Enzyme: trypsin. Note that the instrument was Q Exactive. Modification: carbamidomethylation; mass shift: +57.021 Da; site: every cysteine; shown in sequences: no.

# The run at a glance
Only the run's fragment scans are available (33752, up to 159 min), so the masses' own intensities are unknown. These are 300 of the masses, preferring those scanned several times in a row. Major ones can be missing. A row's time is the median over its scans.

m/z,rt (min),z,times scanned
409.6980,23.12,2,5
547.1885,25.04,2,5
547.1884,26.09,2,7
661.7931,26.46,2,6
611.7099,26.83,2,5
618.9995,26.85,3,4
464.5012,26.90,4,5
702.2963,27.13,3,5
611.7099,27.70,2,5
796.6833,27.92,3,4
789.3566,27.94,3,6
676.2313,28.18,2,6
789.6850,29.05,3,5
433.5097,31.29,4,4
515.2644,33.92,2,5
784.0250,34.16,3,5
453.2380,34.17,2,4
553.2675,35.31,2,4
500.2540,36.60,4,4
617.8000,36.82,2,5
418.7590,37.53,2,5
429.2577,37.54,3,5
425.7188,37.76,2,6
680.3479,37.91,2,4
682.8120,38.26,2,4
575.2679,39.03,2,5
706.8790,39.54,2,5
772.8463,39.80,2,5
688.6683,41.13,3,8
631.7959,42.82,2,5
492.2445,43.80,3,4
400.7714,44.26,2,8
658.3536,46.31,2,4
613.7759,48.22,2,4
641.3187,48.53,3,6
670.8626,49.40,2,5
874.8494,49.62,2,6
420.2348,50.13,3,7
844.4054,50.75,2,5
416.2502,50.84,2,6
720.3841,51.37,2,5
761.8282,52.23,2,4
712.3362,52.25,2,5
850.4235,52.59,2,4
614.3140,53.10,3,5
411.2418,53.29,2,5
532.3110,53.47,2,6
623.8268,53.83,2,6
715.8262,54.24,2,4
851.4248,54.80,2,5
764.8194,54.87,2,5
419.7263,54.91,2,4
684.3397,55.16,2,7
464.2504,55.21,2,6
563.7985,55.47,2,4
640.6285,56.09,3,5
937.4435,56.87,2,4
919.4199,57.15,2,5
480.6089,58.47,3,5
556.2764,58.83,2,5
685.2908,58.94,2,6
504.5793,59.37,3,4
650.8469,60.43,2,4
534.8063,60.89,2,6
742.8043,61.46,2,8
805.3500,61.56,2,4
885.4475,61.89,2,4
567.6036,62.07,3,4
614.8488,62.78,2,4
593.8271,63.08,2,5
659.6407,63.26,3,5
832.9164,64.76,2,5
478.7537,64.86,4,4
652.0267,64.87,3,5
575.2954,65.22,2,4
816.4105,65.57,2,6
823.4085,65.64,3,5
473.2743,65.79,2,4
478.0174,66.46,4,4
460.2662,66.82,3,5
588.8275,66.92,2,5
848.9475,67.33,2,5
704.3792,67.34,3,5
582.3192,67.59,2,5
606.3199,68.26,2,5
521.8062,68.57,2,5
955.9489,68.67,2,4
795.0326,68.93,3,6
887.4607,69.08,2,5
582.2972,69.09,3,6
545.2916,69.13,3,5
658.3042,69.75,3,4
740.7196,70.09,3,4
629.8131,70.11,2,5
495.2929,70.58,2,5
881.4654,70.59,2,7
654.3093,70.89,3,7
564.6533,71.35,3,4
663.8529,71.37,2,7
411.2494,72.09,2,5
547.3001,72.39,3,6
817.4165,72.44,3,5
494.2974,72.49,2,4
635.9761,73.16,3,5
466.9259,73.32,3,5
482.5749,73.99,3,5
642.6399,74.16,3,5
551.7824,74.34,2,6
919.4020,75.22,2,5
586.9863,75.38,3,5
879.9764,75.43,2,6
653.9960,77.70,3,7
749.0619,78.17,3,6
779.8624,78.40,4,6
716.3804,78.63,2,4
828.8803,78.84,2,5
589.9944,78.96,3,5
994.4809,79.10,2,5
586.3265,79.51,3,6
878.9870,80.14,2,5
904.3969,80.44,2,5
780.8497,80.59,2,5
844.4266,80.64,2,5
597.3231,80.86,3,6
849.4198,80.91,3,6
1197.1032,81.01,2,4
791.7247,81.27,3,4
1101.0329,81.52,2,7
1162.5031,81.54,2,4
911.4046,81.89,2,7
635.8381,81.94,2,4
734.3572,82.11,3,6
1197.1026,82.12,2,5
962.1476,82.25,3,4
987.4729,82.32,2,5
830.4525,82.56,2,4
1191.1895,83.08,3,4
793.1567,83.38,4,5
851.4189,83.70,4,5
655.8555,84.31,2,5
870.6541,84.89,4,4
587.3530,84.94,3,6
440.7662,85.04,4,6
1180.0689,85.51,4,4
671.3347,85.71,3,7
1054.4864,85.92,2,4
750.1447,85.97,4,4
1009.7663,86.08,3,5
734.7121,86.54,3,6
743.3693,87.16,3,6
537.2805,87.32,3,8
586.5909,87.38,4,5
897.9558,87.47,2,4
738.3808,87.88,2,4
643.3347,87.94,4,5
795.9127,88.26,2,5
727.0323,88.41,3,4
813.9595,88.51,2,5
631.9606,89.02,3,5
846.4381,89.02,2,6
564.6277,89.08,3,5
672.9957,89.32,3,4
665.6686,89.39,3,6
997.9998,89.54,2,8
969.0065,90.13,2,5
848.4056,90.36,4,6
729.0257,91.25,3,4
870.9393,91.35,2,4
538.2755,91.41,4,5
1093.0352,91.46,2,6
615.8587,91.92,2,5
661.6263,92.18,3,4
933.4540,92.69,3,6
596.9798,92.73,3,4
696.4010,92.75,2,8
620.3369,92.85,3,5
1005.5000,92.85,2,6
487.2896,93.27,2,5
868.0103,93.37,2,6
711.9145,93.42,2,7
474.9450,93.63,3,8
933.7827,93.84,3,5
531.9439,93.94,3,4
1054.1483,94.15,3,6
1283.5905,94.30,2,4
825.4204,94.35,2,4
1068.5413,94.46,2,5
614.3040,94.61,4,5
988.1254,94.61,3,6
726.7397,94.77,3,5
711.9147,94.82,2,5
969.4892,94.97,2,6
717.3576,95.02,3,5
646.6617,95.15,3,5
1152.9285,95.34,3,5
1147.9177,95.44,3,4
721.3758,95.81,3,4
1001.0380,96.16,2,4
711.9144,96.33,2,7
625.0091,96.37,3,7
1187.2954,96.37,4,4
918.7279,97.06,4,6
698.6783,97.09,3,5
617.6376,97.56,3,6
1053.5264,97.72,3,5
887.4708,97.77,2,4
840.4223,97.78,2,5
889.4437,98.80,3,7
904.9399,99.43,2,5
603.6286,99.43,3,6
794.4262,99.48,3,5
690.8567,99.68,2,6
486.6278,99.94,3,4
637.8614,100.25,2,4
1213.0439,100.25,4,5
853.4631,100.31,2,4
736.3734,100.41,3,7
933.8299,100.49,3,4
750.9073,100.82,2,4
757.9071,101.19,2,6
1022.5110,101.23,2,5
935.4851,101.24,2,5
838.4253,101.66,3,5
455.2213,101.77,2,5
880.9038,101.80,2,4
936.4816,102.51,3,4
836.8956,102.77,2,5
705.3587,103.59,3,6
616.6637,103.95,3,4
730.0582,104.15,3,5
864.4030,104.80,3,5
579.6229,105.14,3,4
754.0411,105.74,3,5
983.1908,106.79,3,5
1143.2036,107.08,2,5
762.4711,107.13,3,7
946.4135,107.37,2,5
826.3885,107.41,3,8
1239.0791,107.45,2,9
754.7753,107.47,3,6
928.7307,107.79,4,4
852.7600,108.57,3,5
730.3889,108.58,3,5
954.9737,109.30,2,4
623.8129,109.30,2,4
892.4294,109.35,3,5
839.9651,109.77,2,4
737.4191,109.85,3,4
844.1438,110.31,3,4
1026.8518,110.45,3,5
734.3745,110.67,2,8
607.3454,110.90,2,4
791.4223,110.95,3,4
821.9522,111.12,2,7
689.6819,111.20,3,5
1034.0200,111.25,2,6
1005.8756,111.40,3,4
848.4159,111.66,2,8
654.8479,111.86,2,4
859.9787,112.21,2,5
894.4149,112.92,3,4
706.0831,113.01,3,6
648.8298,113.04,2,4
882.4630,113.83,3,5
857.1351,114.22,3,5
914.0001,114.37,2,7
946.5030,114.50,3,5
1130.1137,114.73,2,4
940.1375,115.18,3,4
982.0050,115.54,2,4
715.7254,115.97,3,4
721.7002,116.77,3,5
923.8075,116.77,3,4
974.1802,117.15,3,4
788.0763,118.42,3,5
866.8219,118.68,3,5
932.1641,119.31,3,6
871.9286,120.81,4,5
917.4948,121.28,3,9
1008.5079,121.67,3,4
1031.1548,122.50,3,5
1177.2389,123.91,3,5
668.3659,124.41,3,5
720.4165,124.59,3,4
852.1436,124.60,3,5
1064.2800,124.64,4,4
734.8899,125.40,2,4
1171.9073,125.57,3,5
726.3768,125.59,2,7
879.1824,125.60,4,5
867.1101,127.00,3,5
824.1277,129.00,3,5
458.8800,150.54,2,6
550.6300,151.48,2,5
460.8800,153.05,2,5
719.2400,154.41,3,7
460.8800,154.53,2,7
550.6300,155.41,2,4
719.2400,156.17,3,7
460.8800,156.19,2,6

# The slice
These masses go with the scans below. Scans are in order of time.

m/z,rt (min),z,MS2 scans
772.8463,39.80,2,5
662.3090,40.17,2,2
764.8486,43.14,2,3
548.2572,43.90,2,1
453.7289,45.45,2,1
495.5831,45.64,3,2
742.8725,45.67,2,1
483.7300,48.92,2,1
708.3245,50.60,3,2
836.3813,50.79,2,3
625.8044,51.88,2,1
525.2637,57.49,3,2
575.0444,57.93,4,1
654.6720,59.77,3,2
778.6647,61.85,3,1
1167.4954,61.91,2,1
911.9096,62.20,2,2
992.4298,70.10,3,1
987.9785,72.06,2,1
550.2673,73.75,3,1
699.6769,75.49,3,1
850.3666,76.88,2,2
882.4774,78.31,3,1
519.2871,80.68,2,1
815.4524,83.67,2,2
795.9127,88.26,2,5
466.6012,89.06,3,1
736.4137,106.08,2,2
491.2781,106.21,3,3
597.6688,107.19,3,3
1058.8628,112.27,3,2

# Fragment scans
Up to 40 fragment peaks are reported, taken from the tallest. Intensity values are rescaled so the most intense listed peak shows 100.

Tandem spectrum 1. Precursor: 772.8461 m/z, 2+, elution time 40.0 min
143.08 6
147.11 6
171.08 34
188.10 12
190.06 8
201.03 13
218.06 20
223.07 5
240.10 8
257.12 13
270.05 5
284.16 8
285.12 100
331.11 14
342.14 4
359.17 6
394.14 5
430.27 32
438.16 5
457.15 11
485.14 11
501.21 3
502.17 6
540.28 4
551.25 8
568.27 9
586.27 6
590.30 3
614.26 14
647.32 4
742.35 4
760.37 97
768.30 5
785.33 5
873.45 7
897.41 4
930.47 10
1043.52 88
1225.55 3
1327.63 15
What it could be:
1. GCP(+15.99)GNP(+15.99)GLP(+15.99)GCP(+15.99)GLK (confidence 75%)
2. anything else (confidence 25%)
Peaks accounted for: y1 147.11; y4 430.27; y5 590.30; y6 647.32; y7 760.37; y8 873.45; y9 930.47; y10 1043.52; y13 1327.63; b2 218.06; b3 331.11; b5 502.17; b8 785.33; b5-NH3 485.14; b8-NH3 768.30; a2 190.06; internal-P(+15.99)G-CO 143.08; internal-P(+15.99)G 171.08; internal-P(+15.99)GL 284.16; internal-P(+15.99)GN 285.12; internal-GNP(+15.99)G 342.14; internal-P(+15.99)GNP(+15.99)GL 568.27; internal-P(+15.99)GLP(+15.99)GC 614.26

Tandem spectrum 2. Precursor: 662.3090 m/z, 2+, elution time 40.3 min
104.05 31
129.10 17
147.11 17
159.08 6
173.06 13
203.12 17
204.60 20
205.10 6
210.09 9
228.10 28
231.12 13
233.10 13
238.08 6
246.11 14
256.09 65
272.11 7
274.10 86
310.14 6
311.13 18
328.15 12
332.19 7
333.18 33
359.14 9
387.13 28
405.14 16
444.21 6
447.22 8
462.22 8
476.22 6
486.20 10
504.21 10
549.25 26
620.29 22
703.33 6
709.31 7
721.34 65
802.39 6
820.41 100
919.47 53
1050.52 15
What it could be:
1. DGTMVVTASEGEK (confidence 99%)
Peaks accounted for: y1 147.11; y3 333.18; y4 462.22; y5 549.25; y6 620.29; y7 721.34; y8 820.41; y9 919.47; y10 1050.52; b2 173.06; b3 274.10; b4 405.14; b5 504.21; y1-H2O 129.10; y4-H2O 444.21; y7-H2O 703.33; y8-H2O 802.39; b3-H2O 256.09; b4-H2O 387.13; b5-H2O 486.20; a3 246.11; a5 476.22; internal-GT 159.08; internal-MV-CO 203.12; internal-TM-CO 205.10; internal-MV 231.12; internal-TM 233.10; imm. M 104.05

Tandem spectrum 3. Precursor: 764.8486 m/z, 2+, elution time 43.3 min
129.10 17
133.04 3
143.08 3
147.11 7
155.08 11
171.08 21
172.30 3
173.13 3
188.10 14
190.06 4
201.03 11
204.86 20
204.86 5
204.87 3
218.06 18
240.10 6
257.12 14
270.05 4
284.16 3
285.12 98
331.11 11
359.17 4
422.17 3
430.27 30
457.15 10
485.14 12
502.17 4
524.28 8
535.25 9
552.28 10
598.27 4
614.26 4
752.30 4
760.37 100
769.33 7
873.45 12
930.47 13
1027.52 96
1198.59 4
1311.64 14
What it could be:
1. GCP(+15.99)GNPGLP(+15.99)GCP(+15.99)GLK (confidence 75%)
2. anything else (confidence 25%)
Peaks accounted for: y1 147.11; y4 430.27; y7 760.37; y8 873.45; y9 930.47; y10 1027.52; y12 1198.59; y13 1311.64; b2 218.06; b3 331.11; b5 502.17; b8 769.33; y1-H2O 129.10; b5-NH3 485.14; b8-NH3 752.30; a2 190.06; internal-P(+15.99)G-CO 143.08; internal-PG 155.08; internal-P(+15.99)G 171.08; internal-GLP(+15.99) 284.16; internal-P(+15.99)GN 285.12; internal-P(+15.99)GNPGL 552.28; internal-PGLP(+15.99)GC 598.27; internal-P(+15.99)GCP(+15.99)GL 614.26; imm. C(cam) 133.04

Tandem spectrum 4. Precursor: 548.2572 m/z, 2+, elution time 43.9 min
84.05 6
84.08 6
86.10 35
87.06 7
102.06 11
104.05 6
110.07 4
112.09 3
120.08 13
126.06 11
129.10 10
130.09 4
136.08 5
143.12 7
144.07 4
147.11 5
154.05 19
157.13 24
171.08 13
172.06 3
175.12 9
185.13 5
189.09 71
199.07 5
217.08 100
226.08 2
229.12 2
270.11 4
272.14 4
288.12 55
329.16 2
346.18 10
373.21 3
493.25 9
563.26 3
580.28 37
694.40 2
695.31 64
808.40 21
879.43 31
What it could be: unknown

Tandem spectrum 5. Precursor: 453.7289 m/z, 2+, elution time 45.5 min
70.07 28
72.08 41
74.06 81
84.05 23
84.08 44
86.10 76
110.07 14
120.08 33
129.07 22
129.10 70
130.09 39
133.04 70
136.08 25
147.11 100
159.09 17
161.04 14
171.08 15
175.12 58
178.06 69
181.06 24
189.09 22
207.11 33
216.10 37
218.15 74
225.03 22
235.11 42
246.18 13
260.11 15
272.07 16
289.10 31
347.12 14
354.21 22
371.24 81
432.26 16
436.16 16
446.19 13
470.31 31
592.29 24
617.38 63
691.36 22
What it could be:
1. TNVCWVK (confidence 99%)
Peaks accounted for: y1 147.11; y2 246.18; y3 432.26; y4 592.29; y5 691.36; b2 216.10; y1-H2O 129.10; y1-NH3 130.09; a1 74.06; internal-VCW 446.19; imm. V 72.08; imm. K-NH3 84.08; imm. C(cam) 133.04; imm. W 159.09

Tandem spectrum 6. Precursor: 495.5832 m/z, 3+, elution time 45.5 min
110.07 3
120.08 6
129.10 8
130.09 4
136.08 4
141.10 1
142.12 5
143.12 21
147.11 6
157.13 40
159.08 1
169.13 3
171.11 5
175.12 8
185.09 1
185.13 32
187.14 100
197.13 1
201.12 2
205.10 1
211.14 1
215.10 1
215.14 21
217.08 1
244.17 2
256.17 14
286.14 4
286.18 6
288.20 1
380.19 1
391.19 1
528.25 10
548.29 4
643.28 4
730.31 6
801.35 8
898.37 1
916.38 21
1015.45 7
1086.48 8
What it could be:
1. TIAIAVDASDHSER (confidence 99%)
Peaks accounted for: y1 175.12; y3 391.19; y4 528.25; y5 643.28; y6 730.31; y7 801.35; y8 916.38; y9 1015.45; y10 1086.48; b2 215.14; b3 286.18; y8-H2O 898.37; b2-H2O 197.13; a2 187.14; internal-AV-CO 143.12; internal-IA-CO 157.13; internal-AS 159.08; internal-AV 171.11; internal-IA 185.13; internal-VD 215.10; internal-SE 217.08; internal-AIA 256.17; internal-AVD 286.14; imm. H 110.07

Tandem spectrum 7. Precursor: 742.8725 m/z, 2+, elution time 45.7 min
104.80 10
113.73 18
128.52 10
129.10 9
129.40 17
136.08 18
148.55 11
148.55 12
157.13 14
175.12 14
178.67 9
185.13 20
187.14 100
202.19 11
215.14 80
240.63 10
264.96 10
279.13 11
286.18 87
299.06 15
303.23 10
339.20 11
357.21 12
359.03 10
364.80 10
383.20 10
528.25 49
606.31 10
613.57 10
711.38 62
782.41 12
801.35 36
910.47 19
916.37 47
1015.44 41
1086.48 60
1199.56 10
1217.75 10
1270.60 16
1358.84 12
Same neutral mass as scan 6, at another charge and at about the same time. Shared peaks include that scan's b2, b3, y1, y4, y7, y8, y9 and y10.
What it could be:
1. TIAIAVDASDHSER (confidence 99%)
Peaks accounted for: y1 175.12; y4 528.25; y7 801.35; y8 916.37; y9 1015.44; y10 1086.48; y11 1199.56; y12 1270.60; b2 215.14; b3 286.18; a2 187.14; internal-IA-CO 157.13; internal-IA 185.13

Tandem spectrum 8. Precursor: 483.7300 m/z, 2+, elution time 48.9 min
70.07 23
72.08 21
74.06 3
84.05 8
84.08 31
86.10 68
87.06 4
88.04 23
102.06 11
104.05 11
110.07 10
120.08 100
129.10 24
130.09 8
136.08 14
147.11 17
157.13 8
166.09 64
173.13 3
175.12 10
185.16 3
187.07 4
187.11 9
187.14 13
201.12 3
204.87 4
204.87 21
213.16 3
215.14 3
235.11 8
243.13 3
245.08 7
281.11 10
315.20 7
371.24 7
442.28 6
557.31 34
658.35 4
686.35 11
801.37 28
What it could be:
1. RTIADEDF (confidence 98%)
Peaks accounted for: y1 166.09; y2 281.11; b3 371.24; b4 442.28; b5 557.31; b6 686.35; b7 801.37; a6 658.35; internal-AD 187.07; internal-TI-CO 187.14; internal-TI 215.14; internal-DE 245.08; imm. T 74.06; imm. E-H2O 84.05; imm. L/I 86.10; imm. D 88.04; imm. E 102.06; imm. F 120.08

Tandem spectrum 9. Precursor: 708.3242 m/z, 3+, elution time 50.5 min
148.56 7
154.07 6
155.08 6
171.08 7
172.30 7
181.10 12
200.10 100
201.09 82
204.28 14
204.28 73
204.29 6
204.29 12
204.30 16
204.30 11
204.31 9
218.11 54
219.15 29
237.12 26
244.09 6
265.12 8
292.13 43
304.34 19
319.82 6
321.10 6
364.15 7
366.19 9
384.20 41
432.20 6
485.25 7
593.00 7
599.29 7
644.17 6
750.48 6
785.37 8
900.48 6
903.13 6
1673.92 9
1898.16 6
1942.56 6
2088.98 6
What it could be:
1. FVHTNWTGHGGSVSSSTYQA (confidence 90%)
Peaks accounted for: y2 218.11; b3 384.20; b4 485.25; b5 599.29; b6 785.37; y2-H2O 200.10; y2-NH3 201.09; y3-NH3 364.15; b3-H2O 366.19; a2 219.15

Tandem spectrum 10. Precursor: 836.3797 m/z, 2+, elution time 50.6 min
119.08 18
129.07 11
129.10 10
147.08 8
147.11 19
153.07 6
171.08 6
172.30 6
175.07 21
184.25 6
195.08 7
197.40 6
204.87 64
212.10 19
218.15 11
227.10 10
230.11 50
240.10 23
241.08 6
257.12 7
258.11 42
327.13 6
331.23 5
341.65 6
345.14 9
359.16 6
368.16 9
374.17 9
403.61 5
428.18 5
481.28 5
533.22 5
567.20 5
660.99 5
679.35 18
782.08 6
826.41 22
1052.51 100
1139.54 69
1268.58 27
What it could be:
1. SSTQESPEFSCTLAK (confidence 99%)
Peaks accounted for: y1 147.11; y2 218.15; y3 331.23; y6 679.35; y7 826.41; y9 1052.51; y10 1139.54; y11 1268.58; b2 175.07; b5 533.22; y1-H2O 129.10; b3-H2O 258.11; a2 147.08; internal-TQ-H2O 212.10; internal-PE 227.10; internal-TQ 230.11; internal-QES-H2O 327.13; internal-QES 345.14; internal-TQE 359.16; internal-PEF 374.17

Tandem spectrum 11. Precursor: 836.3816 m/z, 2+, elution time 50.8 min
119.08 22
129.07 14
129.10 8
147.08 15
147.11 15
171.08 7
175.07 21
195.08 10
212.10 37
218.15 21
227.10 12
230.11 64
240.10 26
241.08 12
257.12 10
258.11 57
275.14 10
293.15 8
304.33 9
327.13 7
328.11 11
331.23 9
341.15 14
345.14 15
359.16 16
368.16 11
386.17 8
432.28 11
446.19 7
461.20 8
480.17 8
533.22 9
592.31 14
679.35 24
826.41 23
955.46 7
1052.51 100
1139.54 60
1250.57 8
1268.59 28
Same precursor as scan 10 and at about the same time. The peaks in common include that scan's y1, y2, y3, y6, y7, y9, y10 and y11.
What it could be:
1. SSTQESPEFSCTLAK (confidence 99%)
Peaks accounted for: y1 147.11; y2 218.15; y3 331.23; y4 432.28; y5 592.31; y6 679.35; y7 826.41; y8 955.46; y9 1052.51; y10 1139.54; y11 1268.59; b2 175.07; b5 533.22; y1-H2O 129.10; y11-H2O 1250.57; b3-H2O 258.11; b4-H2O 386.17; a2 147.08; internal-TQ-H2O 212.10; internal-PE 227.10; internal-TQ 230.11; internal-QES-H2O 327.13; internal-TQE-H2O 341.15; internal-QES 345.14; internal-TQE 359.16; internal-STQE 446.19; internal-SPEF 461.20

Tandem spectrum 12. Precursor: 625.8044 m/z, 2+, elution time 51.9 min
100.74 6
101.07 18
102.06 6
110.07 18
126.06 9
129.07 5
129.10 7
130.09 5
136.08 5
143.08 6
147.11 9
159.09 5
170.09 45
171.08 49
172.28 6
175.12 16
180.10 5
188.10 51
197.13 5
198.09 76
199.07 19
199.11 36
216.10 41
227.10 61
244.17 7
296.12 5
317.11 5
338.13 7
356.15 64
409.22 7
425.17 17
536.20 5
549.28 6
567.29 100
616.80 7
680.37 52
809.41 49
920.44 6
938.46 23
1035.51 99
What it could be:
1. QSPEEIGTSFR (confidence 99%)
Peaks accounted for: y1 175.12; y3 409.22; y5 567.29; y6 680.37; y7 809.41; y8 938.46; y9 1035.51; b2 216.10; y5-H2O 549.28; y8-H2O 920.44; b2-H2O 198.09; b2-NH3 199.07; b3-NH3 296.12; b4-NH3 425.17; a1 101.07; a2 188.10; parent-H2O²⁺ 616.80; internal-PE-CO 199.11; internal-PE 227.10; internal-PEE-H2O 338.13; internal-PEE 356.15; imm. E 102.06

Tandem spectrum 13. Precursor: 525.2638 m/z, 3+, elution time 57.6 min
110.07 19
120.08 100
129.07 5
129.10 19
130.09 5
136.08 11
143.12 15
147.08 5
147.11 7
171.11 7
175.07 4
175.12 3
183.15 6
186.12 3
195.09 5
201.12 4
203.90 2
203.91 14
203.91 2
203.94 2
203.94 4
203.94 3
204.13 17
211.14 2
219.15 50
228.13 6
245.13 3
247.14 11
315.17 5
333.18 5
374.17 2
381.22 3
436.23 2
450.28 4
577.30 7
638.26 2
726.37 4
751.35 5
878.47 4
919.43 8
What it could be:
1. FVITGHGNGNPFEGK (confidence 90%)
Peaks accounted for: y1 147.11; y2 204.13; y3 333.18; y5 577.30; y9 919.43; b2 247.14; y1-H2O 129.10; y1-NH3 130.09; y2-H2O 186.12; y3-H2O 315.17; a2 219.15; internal-GH 195.09; internal-PF 245.13; internal-PFE 374.17; imm. H 110.07; imm. F 120.08

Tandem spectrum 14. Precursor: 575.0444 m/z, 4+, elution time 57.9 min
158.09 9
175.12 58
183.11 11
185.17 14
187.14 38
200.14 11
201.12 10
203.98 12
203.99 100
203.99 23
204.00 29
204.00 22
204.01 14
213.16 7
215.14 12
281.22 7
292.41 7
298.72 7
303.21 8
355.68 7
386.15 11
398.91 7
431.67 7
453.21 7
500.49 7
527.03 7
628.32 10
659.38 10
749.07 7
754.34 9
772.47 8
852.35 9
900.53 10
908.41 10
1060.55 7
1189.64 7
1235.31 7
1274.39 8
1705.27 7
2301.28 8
What it could be:
1. SDIHTEATALTPCQLNEIRK (confidence 90%)
Peaks accounted for: y2 303.21; y5 659.38; y6 772.47; y7 900.53; y8 1060.55; b4 453.21; b7 754.34; y3-NH3²⁺ 200.14; b9-H2O 908.41

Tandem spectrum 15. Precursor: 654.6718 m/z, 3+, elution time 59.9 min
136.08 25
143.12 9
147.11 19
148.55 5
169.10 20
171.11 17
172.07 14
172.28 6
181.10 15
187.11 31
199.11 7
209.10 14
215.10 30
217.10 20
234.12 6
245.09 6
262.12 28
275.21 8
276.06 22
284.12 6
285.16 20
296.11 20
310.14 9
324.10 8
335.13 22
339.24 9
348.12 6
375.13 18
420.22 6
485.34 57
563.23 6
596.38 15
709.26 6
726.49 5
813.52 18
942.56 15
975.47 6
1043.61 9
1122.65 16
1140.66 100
What it could be:
1. VDCYNGLPTESLQPIKK (confidence 99%)
Peaks accounted for: y1 147.11; y2 275.21; y4 485.34; y6 726.49; y7 813.52; y8 942.56; y9 1043.61; y10 1140.66; b2 215.10; b3 375.13; b6 709.26; y5-NH3 596.38; y10-H2O 1122.65; a2 187.11; internal-GL-CO 143.12; internal-GL 171.11; internal-NG 172.07; internal-PT-H2O 181.10; internal-PT 199.11; internal-DC 276.06; internal-NGL 285.16; internal-CY-CO 296.11; internal-CY 324.10; internal-YNG 335.13; internal-PIK 339.24; imm. Y 136.08

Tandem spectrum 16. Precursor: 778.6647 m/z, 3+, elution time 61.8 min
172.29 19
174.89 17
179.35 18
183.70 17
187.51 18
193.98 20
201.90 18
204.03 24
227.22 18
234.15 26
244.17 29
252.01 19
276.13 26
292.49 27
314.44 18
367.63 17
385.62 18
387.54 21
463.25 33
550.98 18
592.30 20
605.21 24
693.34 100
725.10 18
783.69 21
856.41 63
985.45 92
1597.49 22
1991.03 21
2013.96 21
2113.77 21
What it could be:
1. SGNCWCVSNNGLEYTETQSK (confidence 90%)
Peaks accounted for: y2 234.15; y4 463.25; y5 592.30; y6 693.34; y7 856.41; y8 985.45; b5 605.21

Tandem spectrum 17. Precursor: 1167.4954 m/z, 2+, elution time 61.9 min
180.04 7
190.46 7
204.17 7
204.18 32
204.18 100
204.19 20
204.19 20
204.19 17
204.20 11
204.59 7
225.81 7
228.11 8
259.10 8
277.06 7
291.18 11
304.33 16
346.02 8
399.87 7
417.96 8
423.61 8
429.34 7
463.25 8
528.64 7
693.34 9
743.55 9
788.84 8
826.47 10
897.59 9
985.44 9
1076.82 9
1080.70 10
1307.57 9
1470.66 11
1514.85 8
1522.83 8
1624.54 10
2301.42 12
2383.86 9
The same neutral mass as scan 16, in a different charge state and at about the same time. Shared peaks include that scan's y4, y6 and y8.
What it could be:
1. SGNCWCVSNNGLEYTETQSK (confidence 90%)
Peaks accounted for: y4 463.25; y6 693.34; y8 985.44; y13 1470.66; b3 259.10

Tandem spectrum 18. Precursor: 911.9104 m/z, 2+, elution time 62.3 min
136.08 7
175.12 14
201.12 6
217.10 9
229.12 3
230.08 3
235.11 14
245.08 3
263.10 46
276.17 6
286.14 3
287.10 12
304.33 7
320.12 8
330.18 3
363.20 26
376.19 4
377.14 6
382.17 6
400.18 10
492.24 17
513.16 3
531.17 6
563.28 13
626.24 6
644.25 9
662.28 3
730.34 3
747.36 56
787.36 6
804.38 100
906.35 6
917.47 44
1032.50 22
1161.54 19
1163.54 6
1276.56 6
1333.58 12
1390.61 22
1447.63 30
What it could be:
1. FDLGGGDEDLGPSAESTR (confidence 99%)
Peaks accounted for: y1 175.12; y2 276.17; y3 363.20; y4 492.24; y5 563.28; y7 747.36; y8 804.38; y9 917.47; y10 1032.50; y11 1161.54; y12 1276.56; y13 1333.58; y14 1390.61; y15 1447.63; b2 263.10; b3 376.19; b7 662.28; b9 906.35; y7-NH3 730.34; y8-NH3 787.36; a2 235.11; internal-DL-CO 201.12; internal-DL 229.12; internal-GGD 230.08; internal-DE 245.08; internal-DLG 286.14; internal-GGGD 287.10

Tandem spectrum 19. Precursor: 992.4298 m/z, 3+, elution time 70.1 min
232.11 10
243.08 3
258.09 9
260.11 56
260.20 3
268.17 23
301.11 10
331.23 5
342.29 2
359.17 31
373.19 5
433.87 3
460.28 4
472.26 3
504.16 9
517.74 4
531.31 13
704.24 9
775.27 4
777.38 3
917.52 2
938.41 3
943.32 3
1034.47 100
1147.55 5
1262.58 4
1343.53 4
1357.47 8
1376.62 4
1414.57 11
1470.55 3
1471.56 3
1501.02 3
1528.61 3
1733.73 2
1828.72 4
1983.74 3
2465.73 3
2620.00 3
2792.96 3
What it could be:
1. VCVLGDASHCDEANANDIPCMDAEALK (confidence 99%)
Peaks accounted for: y2 260.20; y3 331.23; y4 460.28; y5 531.31; y7 777.38; y9 1034.47; y9²⁺ 517.74; y10 1147.55; y11 1262.58; y12 1376.62; b2 260.11; b3 359.17; b4 472.26; b12 1343.53; b13 1414.57; b14 1528.61; b17 1828.72; a2 232.11; internal-PC 258.09; internal-AND 301.11; internal-CVL 373.19; internal-PCMD 504.16; internal-PCMDAE 704.24

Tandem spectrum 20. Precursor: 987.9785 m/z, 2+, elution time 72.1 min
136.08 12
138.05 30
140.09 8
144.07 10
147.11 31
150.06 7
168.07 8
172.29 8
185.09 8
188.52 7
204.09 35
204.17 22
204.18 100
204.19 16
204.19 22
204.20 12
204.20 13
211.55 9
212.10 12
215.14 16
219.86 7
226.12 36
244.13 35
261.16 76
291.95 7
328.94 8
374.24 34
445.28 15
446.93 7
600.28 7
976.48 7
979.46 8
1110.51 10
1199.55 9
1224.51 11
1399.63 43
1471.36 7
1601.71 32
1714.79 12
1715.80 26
What it could be:
1. ELEDAVDRAEAAEMALNK (confidence 90%)
Peaks accounted for: y1 147.11; y2 261.16; y3 374.24; y4 445.28; y9 976.48; b11 1199.55; b11²⁺ 600.28; b13 1399.63; b15 1601.71; b16 1714.79; y2-NH3 244.13; y16-NH3 1715.80; b10-H2O 1110.51; a2 215.14; parent-NH3²⁺ 979.46

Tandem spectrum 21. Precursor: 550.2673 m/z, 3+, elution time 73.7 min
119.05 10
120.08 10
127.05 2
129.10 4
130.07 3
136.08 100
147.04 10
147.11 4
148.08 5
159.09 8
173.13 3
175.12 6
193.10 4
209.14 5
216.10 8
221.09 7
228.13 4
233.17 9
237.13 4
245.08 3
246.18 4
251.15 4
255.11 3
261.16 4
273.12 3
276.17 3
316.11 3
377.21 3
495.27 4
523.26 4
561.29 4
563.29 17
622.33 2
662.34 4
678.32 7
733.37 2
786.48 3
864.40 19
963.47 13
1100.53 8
What it could be:
1. YGSQLHVWDWTTR (confidence 99%)
Peaks accounted for: y1 175.12; y2 276.17; y3 377.21; y4 563.29; y5 678.32; y6 864.40; y7 963.47; y8 1100.53; b2 221.09; y10-H2O²⁺ 662.34; a2 193.10; internal-HV-CO 209.14; internal-SQ 216.10; internal-HV 237.13; internal-LH 251.15; internal-GSQ-H2O 255.11; internal-GSQ 273.12; imm. Y 136.08; imm. W 159.09

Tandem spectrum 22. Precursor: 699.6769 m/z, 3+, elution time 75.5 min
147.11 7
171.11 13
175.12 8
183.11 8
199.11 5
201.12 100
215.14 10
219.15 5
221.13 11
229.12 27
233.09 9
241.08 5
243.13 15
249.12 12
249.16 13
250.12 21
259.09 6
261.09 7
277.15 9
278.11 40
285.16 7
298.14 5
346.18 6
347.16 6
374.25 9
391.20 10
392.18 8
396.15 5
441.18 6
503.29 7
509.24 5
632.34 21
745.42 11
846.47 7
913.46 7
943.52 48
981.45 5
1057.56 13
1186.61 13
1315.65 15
What it could be:
1. DLYNYLEENPTIEEARK (confidence 99%)
Peaks accounted for: y1 147.11; y3 374.25; y4 503.29; y5 632.34; y6 745.42; y7 846.47; y8 943.52; y9 1057.56; y10 1186.61; y11 1315.65; b2 229.12; b3 392.18; a2 201.12; internal-PT-CO 171.11; internal-PT 199.11; internal-TI 215.14; internal-EE-H2O 241.08; internal-LE 243.13; internal-LY-CO 249.16; internal-YN-CO 250.12; internal-EE 259.09; internal-LY 277.15; internal-YN 278.11; internal-LYN 391.20; internal-YNY 441.18

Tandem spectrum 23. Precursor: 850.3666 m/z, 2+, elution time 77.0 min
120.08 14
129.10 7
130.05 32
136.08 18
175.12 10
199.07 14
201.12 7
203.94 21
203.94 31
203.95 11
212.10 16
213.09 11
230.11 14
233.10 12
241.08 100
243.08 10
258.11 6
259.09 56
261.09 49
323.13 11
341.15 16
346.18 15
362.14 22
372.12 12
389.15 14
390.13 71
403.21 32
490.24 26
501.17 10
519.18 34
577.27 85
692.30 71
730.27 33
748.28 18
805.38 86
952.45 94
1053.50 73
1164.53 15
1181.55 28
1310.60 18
What it could be:
1. (+42.01)-SEMEQTFLDSSGGGGR (confidence 99%)
Peaks accounted for: y1 175.12; y4 346.18; y5 403.21; y6 490.24; y7 577.27; y8 692.30; y9 805.38; y10 952.45; y11 1053.50; y12 1181.55; y13 1310.60; b1 130.05; b2 259.09; b3 390.13; b4 519.18; b6 748.28; y12-NH3 1164.53; b2-H2O 241.08; b3-H2O 372.12; b4-H2O 501.17; b6-H2O 730.27; a3 362.14; internal-QT-H2O 212.10; internal-QT 230.11; internal-EM-CO 233.10; internal-EM-H2O 243.08; internal-EQ 258.11; internal-EM 261.09; internal-MEQ 389.15; imm. F 120.08

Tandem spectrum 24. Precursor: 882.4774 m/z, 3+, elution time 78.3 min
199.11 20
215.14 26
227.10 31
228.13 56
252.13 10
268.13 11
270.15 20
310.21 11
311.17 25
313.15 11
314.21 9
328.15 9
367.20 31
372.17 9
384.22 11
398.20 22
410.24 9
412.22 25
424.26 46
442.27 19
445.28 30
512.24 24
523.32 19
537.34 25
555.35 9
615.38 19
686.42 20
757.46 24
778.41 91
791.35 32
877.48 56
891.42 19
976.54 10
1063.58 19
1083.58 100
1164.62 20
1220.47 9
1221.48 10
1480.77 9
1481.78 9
What it could be:
1. LNLTIVPSTPEPATQPNDAAGIGLQK (confidence 90%)
Peaks accounted for: y4 445.28; y6 615.38; y7 686.42; y8 757.46; y11 1083.58; y15 1480.77; b2 228.13; b4 442.27; b5 555.35; b4-H2O 424.26; b5-H2O 537.34; internal-PAT-H2O 252.13; internal-PAT 270.15; internal-IVP 310.21; internal-TIV 314.21; internal-TPE 328.15; internal-PATQ 398.20; internal-PSTPE 512.24; y15 M+1 1481.78

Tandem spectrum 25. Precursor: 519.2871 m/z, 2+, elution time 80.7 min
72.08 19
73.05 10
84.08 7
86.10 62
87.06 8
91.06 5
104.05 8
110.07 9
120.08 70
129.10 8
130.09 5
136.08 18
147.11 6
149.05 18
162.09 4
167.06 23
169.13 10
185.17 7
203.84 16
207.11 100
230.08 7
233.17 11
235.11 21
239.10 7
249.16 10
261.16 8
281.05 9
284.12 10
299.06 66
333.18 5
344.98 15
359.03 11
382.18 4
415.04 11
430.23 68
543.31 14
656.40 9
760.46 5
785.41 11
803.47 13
What it could be:
1. SFFLLPGEK (confidence 99%)
Peaks accounted for: y1 147.11; y3 333.18; y4 430.23; y5 543.31; y6 656.40; y7 803.47; b2 235.11; b3 382.18; y1-H2O 129.10; y1-NH3 130.09; a2 207.11; internal-FL-CO 233.17; internal-FL 261.16; internal-PGE 284.12; imm. K-NH3 84.08; imm. L/I 86.10; imm. F 120.08

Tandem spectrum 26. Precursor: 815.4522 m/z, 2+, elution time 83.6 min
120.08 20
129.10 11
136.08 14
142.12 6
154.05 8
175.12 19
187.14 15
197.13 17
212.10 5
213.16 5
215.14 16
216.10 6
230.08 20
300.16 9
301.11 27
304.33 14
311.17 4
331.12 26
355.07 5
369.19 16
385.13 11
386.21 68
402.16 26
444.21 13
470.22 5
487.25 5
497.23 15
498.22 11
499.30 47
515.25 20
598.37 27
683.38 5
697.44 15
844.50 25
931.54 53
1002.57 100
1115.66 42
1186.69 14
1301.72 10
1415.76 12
What it could be:
1. ITNDAIASFVVLPNR (confidence 99%)
Peaks accounted for: y1 175.12; y3 386.21; y4 499.30; y5 598.37; y6 697.44; y7 844.50; y8 931.54; y9 1002.57; y10 1115.66; y11 1186.69; y12 1301.72; y13 1415.76; b2 215.14; b4 444.21; b5 515.25; y3-NH3 369.19; b2-H2O 197.13; b3-H2O 311.17; b5-H2O 497.23; b5-NH3 498.22; a2 187.14; a5 487.25; internal-PN 212.10; internal-VL 213.16; internal-TN 216.10; internal-ND 230.08; internal-DAI 300.16; internal-NDA 301.11; internal-TND 331.12; internal-TNDA 402.16; imm. F 120.08

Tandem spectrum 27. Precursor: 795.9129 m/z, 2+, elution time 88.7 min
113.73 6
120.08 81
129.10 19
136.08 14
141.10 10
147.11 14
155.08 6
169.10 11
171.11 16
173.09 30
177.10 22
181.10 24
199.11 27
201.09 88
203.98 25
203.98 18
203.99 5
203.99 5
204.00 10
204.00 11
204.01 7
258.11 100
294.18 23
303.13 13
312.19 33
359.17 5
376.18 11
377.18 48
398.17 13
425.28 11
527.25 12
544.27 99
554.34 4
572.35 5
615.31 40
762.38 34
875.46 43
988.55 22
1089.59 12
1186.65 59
What it could be:
1. AEGFPTILFAPANDK (confidence 99%)
Peaks accounted for: y1 147.11; y3 376.18; y5 544.27; y6 615.31; y7 762.38; y8 875.46; y9 988.55; y10 1089.59; y11 1186.65; b2 201.09; b3 258.11; y1-H2O 129.10; y5-NH3 527.25; a2 173.09; internal-AP-CO 141.10; internal-AP 169.10; internal-PT-CO 171.11; internal-PT-H2O 181.10; internal-PT 199.11; internal-PTI-H2O 294.18; internal-PTI 312.19; internal-PAND 398.17; internal-PTIL 425.28; internal-PTILF 572.35; imm. F 120.08

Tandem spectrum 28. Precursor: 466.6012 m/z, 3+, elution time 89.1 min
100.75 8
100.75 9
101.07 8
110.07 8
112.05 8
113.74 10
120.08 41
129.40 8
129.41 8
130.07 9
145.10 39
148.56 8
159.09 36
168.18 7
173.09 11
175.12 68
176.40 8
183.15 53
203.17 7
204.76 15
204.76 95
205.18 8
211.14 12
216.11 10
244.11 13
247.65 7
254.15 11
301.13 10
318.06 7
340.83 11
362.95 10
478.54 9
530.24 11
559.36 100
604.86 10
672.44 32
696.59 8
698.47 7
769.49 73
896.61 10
What it could be:
1. TAGWNVPIGTLLR (confidence 99%)
Peaks accounted for: y1 175.12; y5 559.36; y6 672.44; y7 769.49; b2 173.09; b5 530.24; a2 145.10; internal-PI-CO 183.15; internal-PI 211.14; internal-GW-CO 216.11; internal-GW 244.11; internal-WN 301.13; imm. W 159.09

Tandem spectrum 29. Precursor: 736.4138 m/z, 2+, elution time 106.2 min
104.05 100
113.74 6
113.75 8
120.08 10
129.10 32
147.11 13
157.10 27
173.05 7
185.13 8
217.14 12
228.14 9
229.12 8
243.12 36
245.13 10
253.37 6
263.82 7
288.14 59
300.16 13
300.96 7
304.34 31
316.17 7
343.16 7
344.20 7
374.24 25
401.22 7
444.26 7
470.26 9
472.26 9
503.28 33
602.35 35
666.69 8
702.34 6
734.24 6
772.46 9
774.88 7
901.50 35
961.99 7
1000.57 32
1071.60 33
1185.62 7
What it could be:
1. GVMLAVEAVVENLK (confidence 99%)
Peaks accounted for: y1 147.11; y3 374.24; y4 503.28; y5 602.35; y7 772.46; y8 901.50; y9 1000.57; y10 1071.60; b2 157.10; b3 288.14; b4 401.22; b5 472.26; a2 129.10; a5 444.26; internal-LA 185.13; internal-ML-CO 217.14; internal-NL 228.14; internal-VE 229.12; internal-ML 245.13; internal-AVE 300.16; internal-MLA 316.17; internal-VEN 343.16; internal-VML 344.20; imm. M 104.05

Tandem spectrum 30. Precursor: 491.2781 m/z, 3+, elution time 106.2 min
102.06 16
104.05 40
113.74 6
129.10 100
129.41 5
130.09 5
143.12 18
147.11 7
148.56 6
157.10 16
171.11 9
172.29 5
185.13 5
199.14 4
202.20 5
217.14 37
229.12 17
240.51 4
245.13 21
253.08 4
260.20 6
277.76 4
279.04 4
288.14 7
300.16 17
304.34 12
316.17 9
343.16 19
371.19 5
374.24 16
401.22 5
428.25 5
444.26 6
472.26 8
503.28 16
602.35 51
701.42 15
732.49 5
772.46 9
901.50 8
Same neutral mass as scan 29, in a different charge state and at about the same time. Recurring here: scan 29's b4, b5, y1, y3, y4, y5, y7 and y8.
What it could be:
1. GVMLAVEAVVENLK (confidence 99%)
Peaks accounted for: y1 147.11; y2 260.20; y3 374.24; y4 503.28; y5 602.35; y6 701.42; y7 772.46; y8 901.50; b2 157.10; b3 288.14; b4 401.22; b5 472.26; y1-NH3 130.09; a2 129.10; a5 444.26; internal-AV-CO 143.12; internal-AV 171.11; internal-LA 185.13; internal-VV 199.14; internal-ML-CO 217.14; internal-VE 229.12; internal-ML 245.13; internal-AVE 300.16; internal-MLA 316.17; internal-VEN 343.16; internal-AVEA 371.19; imm. E 102.06; imm. M 104.05

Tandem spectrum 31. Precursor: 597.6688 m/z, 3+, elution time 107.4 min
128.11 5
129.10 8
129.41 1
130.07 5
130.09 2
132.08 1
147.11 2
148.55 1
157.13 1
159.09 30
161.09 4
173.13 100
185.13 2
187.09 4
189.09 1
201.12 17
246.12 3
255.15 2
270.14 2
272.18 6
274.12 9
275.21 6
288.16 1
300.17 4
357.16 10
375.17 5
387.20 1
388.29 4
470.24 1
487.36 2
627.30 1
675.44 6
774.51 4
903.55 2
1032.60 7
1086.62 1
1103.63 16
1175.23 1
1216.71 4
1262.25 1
What it could be:
1. SITSWLAEEVSTVIKK (confidence 95%)
Peaks accounted for: y1 147.11; y2 275.21; y3 388.29; y4 487.36; y6 675.44; y7 774.51; y8 903.55; y9 1032.60; y10 1103.63; y11 1216.71; b2 201.12; y1-H2O 129.10; y1-NH3 130.09; a2 173.13; internal-LA-CO 157.13; internal-TS-CO 161.09; internal-LA 185.13; internal-TS 189.09; internal-SW-CO 246.12; internal-VST-H2O 270.14; internal-WL-CO 272.18; internal-SW 274.12; internal-VST 288.16; internal-WL 300.17; internal-TSW-H2O 357.16; internal-TSW 375.17; internal-SWL 387.20; imm. W 159.09

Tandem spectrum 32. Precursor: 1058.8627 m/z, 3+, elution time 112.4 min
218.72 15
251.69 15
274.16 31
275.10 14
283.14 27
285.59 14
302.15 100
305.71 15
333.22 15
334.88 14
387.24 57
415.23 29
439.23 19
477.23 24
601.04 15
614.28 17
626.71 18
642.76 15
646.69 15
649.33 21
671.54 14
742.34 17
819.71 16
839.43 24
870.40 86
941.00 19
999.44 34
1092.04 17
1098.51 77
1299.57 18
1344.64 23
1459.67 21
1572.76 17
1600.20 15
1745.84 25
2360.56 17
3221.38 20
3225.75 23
What it could be:
1. ETPGFISFLPGQGVATLDFVVEGAQHACAR (confidence 90%)
Peaks accounted for: y4 477.23; y5 614.28; y6 742.34; y8 870.40; y9 999.44; y10 1098.51; y12 1344.64; y13 1459.67; y14 1572.76; y21²⁺ 1092.04; internal-PGQ 283.14; internal-PGF 302.15; internal-PGFI 415.23; internal-PGQGV 439.23; internal-PGFISF 649.33

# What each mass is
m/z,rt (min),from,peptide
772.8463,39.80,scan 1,GCP(+15.99)GNP(+15.99)GLP(+15.99)GCP(+15.99)GLK (uncertain)
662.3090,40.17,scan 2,DGTMVVTASEGEK
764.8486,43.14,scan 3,GCP(+15.99)GNPGLP(+15.99)GCP(+15.99)GLK (uncertain)
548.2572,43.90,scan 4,no label
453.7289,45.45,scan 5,TNVCWVK
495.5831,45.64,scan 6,TIAIAVDASDHSER
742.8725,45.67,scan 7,TIAIAVDASDHSER
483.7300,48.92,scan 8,RTIADEDF
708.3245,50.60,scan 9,FVHTNWTGHGGSVSSSTYQA
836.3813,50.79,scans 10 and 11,SSTQESPEFSCTLAK
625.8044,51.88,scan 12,QSPEEIGTSFR
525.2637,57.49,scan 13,FVITGHGNGNPFEGK
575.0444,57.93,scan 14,SDIHTEATALTPCQLNEIRK
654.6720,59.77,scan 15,VDCYNGLPTESLQPIKK
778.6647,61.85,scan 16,SGNCWCVSNNGLEYTETQSK
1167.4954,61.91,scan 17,SGNCWCVSNNGLEYTETQSK
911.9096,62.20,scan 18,FDLGGGDEDLGPSAESTR
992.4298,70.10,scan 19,VCVLGDASHCDEANANDIPCMDAEALK
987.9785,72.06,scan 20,ELEDAVDRAEAAEMALNK
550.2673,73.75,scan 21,YGSQLHVWDWTTR
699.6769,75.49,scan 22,DLYNYLEENPTIEEARK
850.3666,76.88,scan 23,(+42.01)-SEMEQTFLDSSGGGGR
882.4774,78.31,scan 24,LNLTIVPSTPEPATQPNDAAGIGLQK
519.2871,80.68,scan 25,SFFLLPGEK
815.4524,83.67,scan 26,ITNDAIASFVVLPNR
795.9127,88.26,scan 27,AEGFPTILFAPANDK
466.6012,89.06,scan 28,TAGWNVPIGTLLR
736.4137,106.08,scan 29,GVMLAVEAVVENLK
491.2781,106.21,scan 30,GVMLAVEAVVENLK
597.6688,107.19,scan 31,SITSWLAEEVSTVIKK
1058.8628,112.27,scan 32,ETPGFISFLPGQGVATLDFVVEGAQHACAR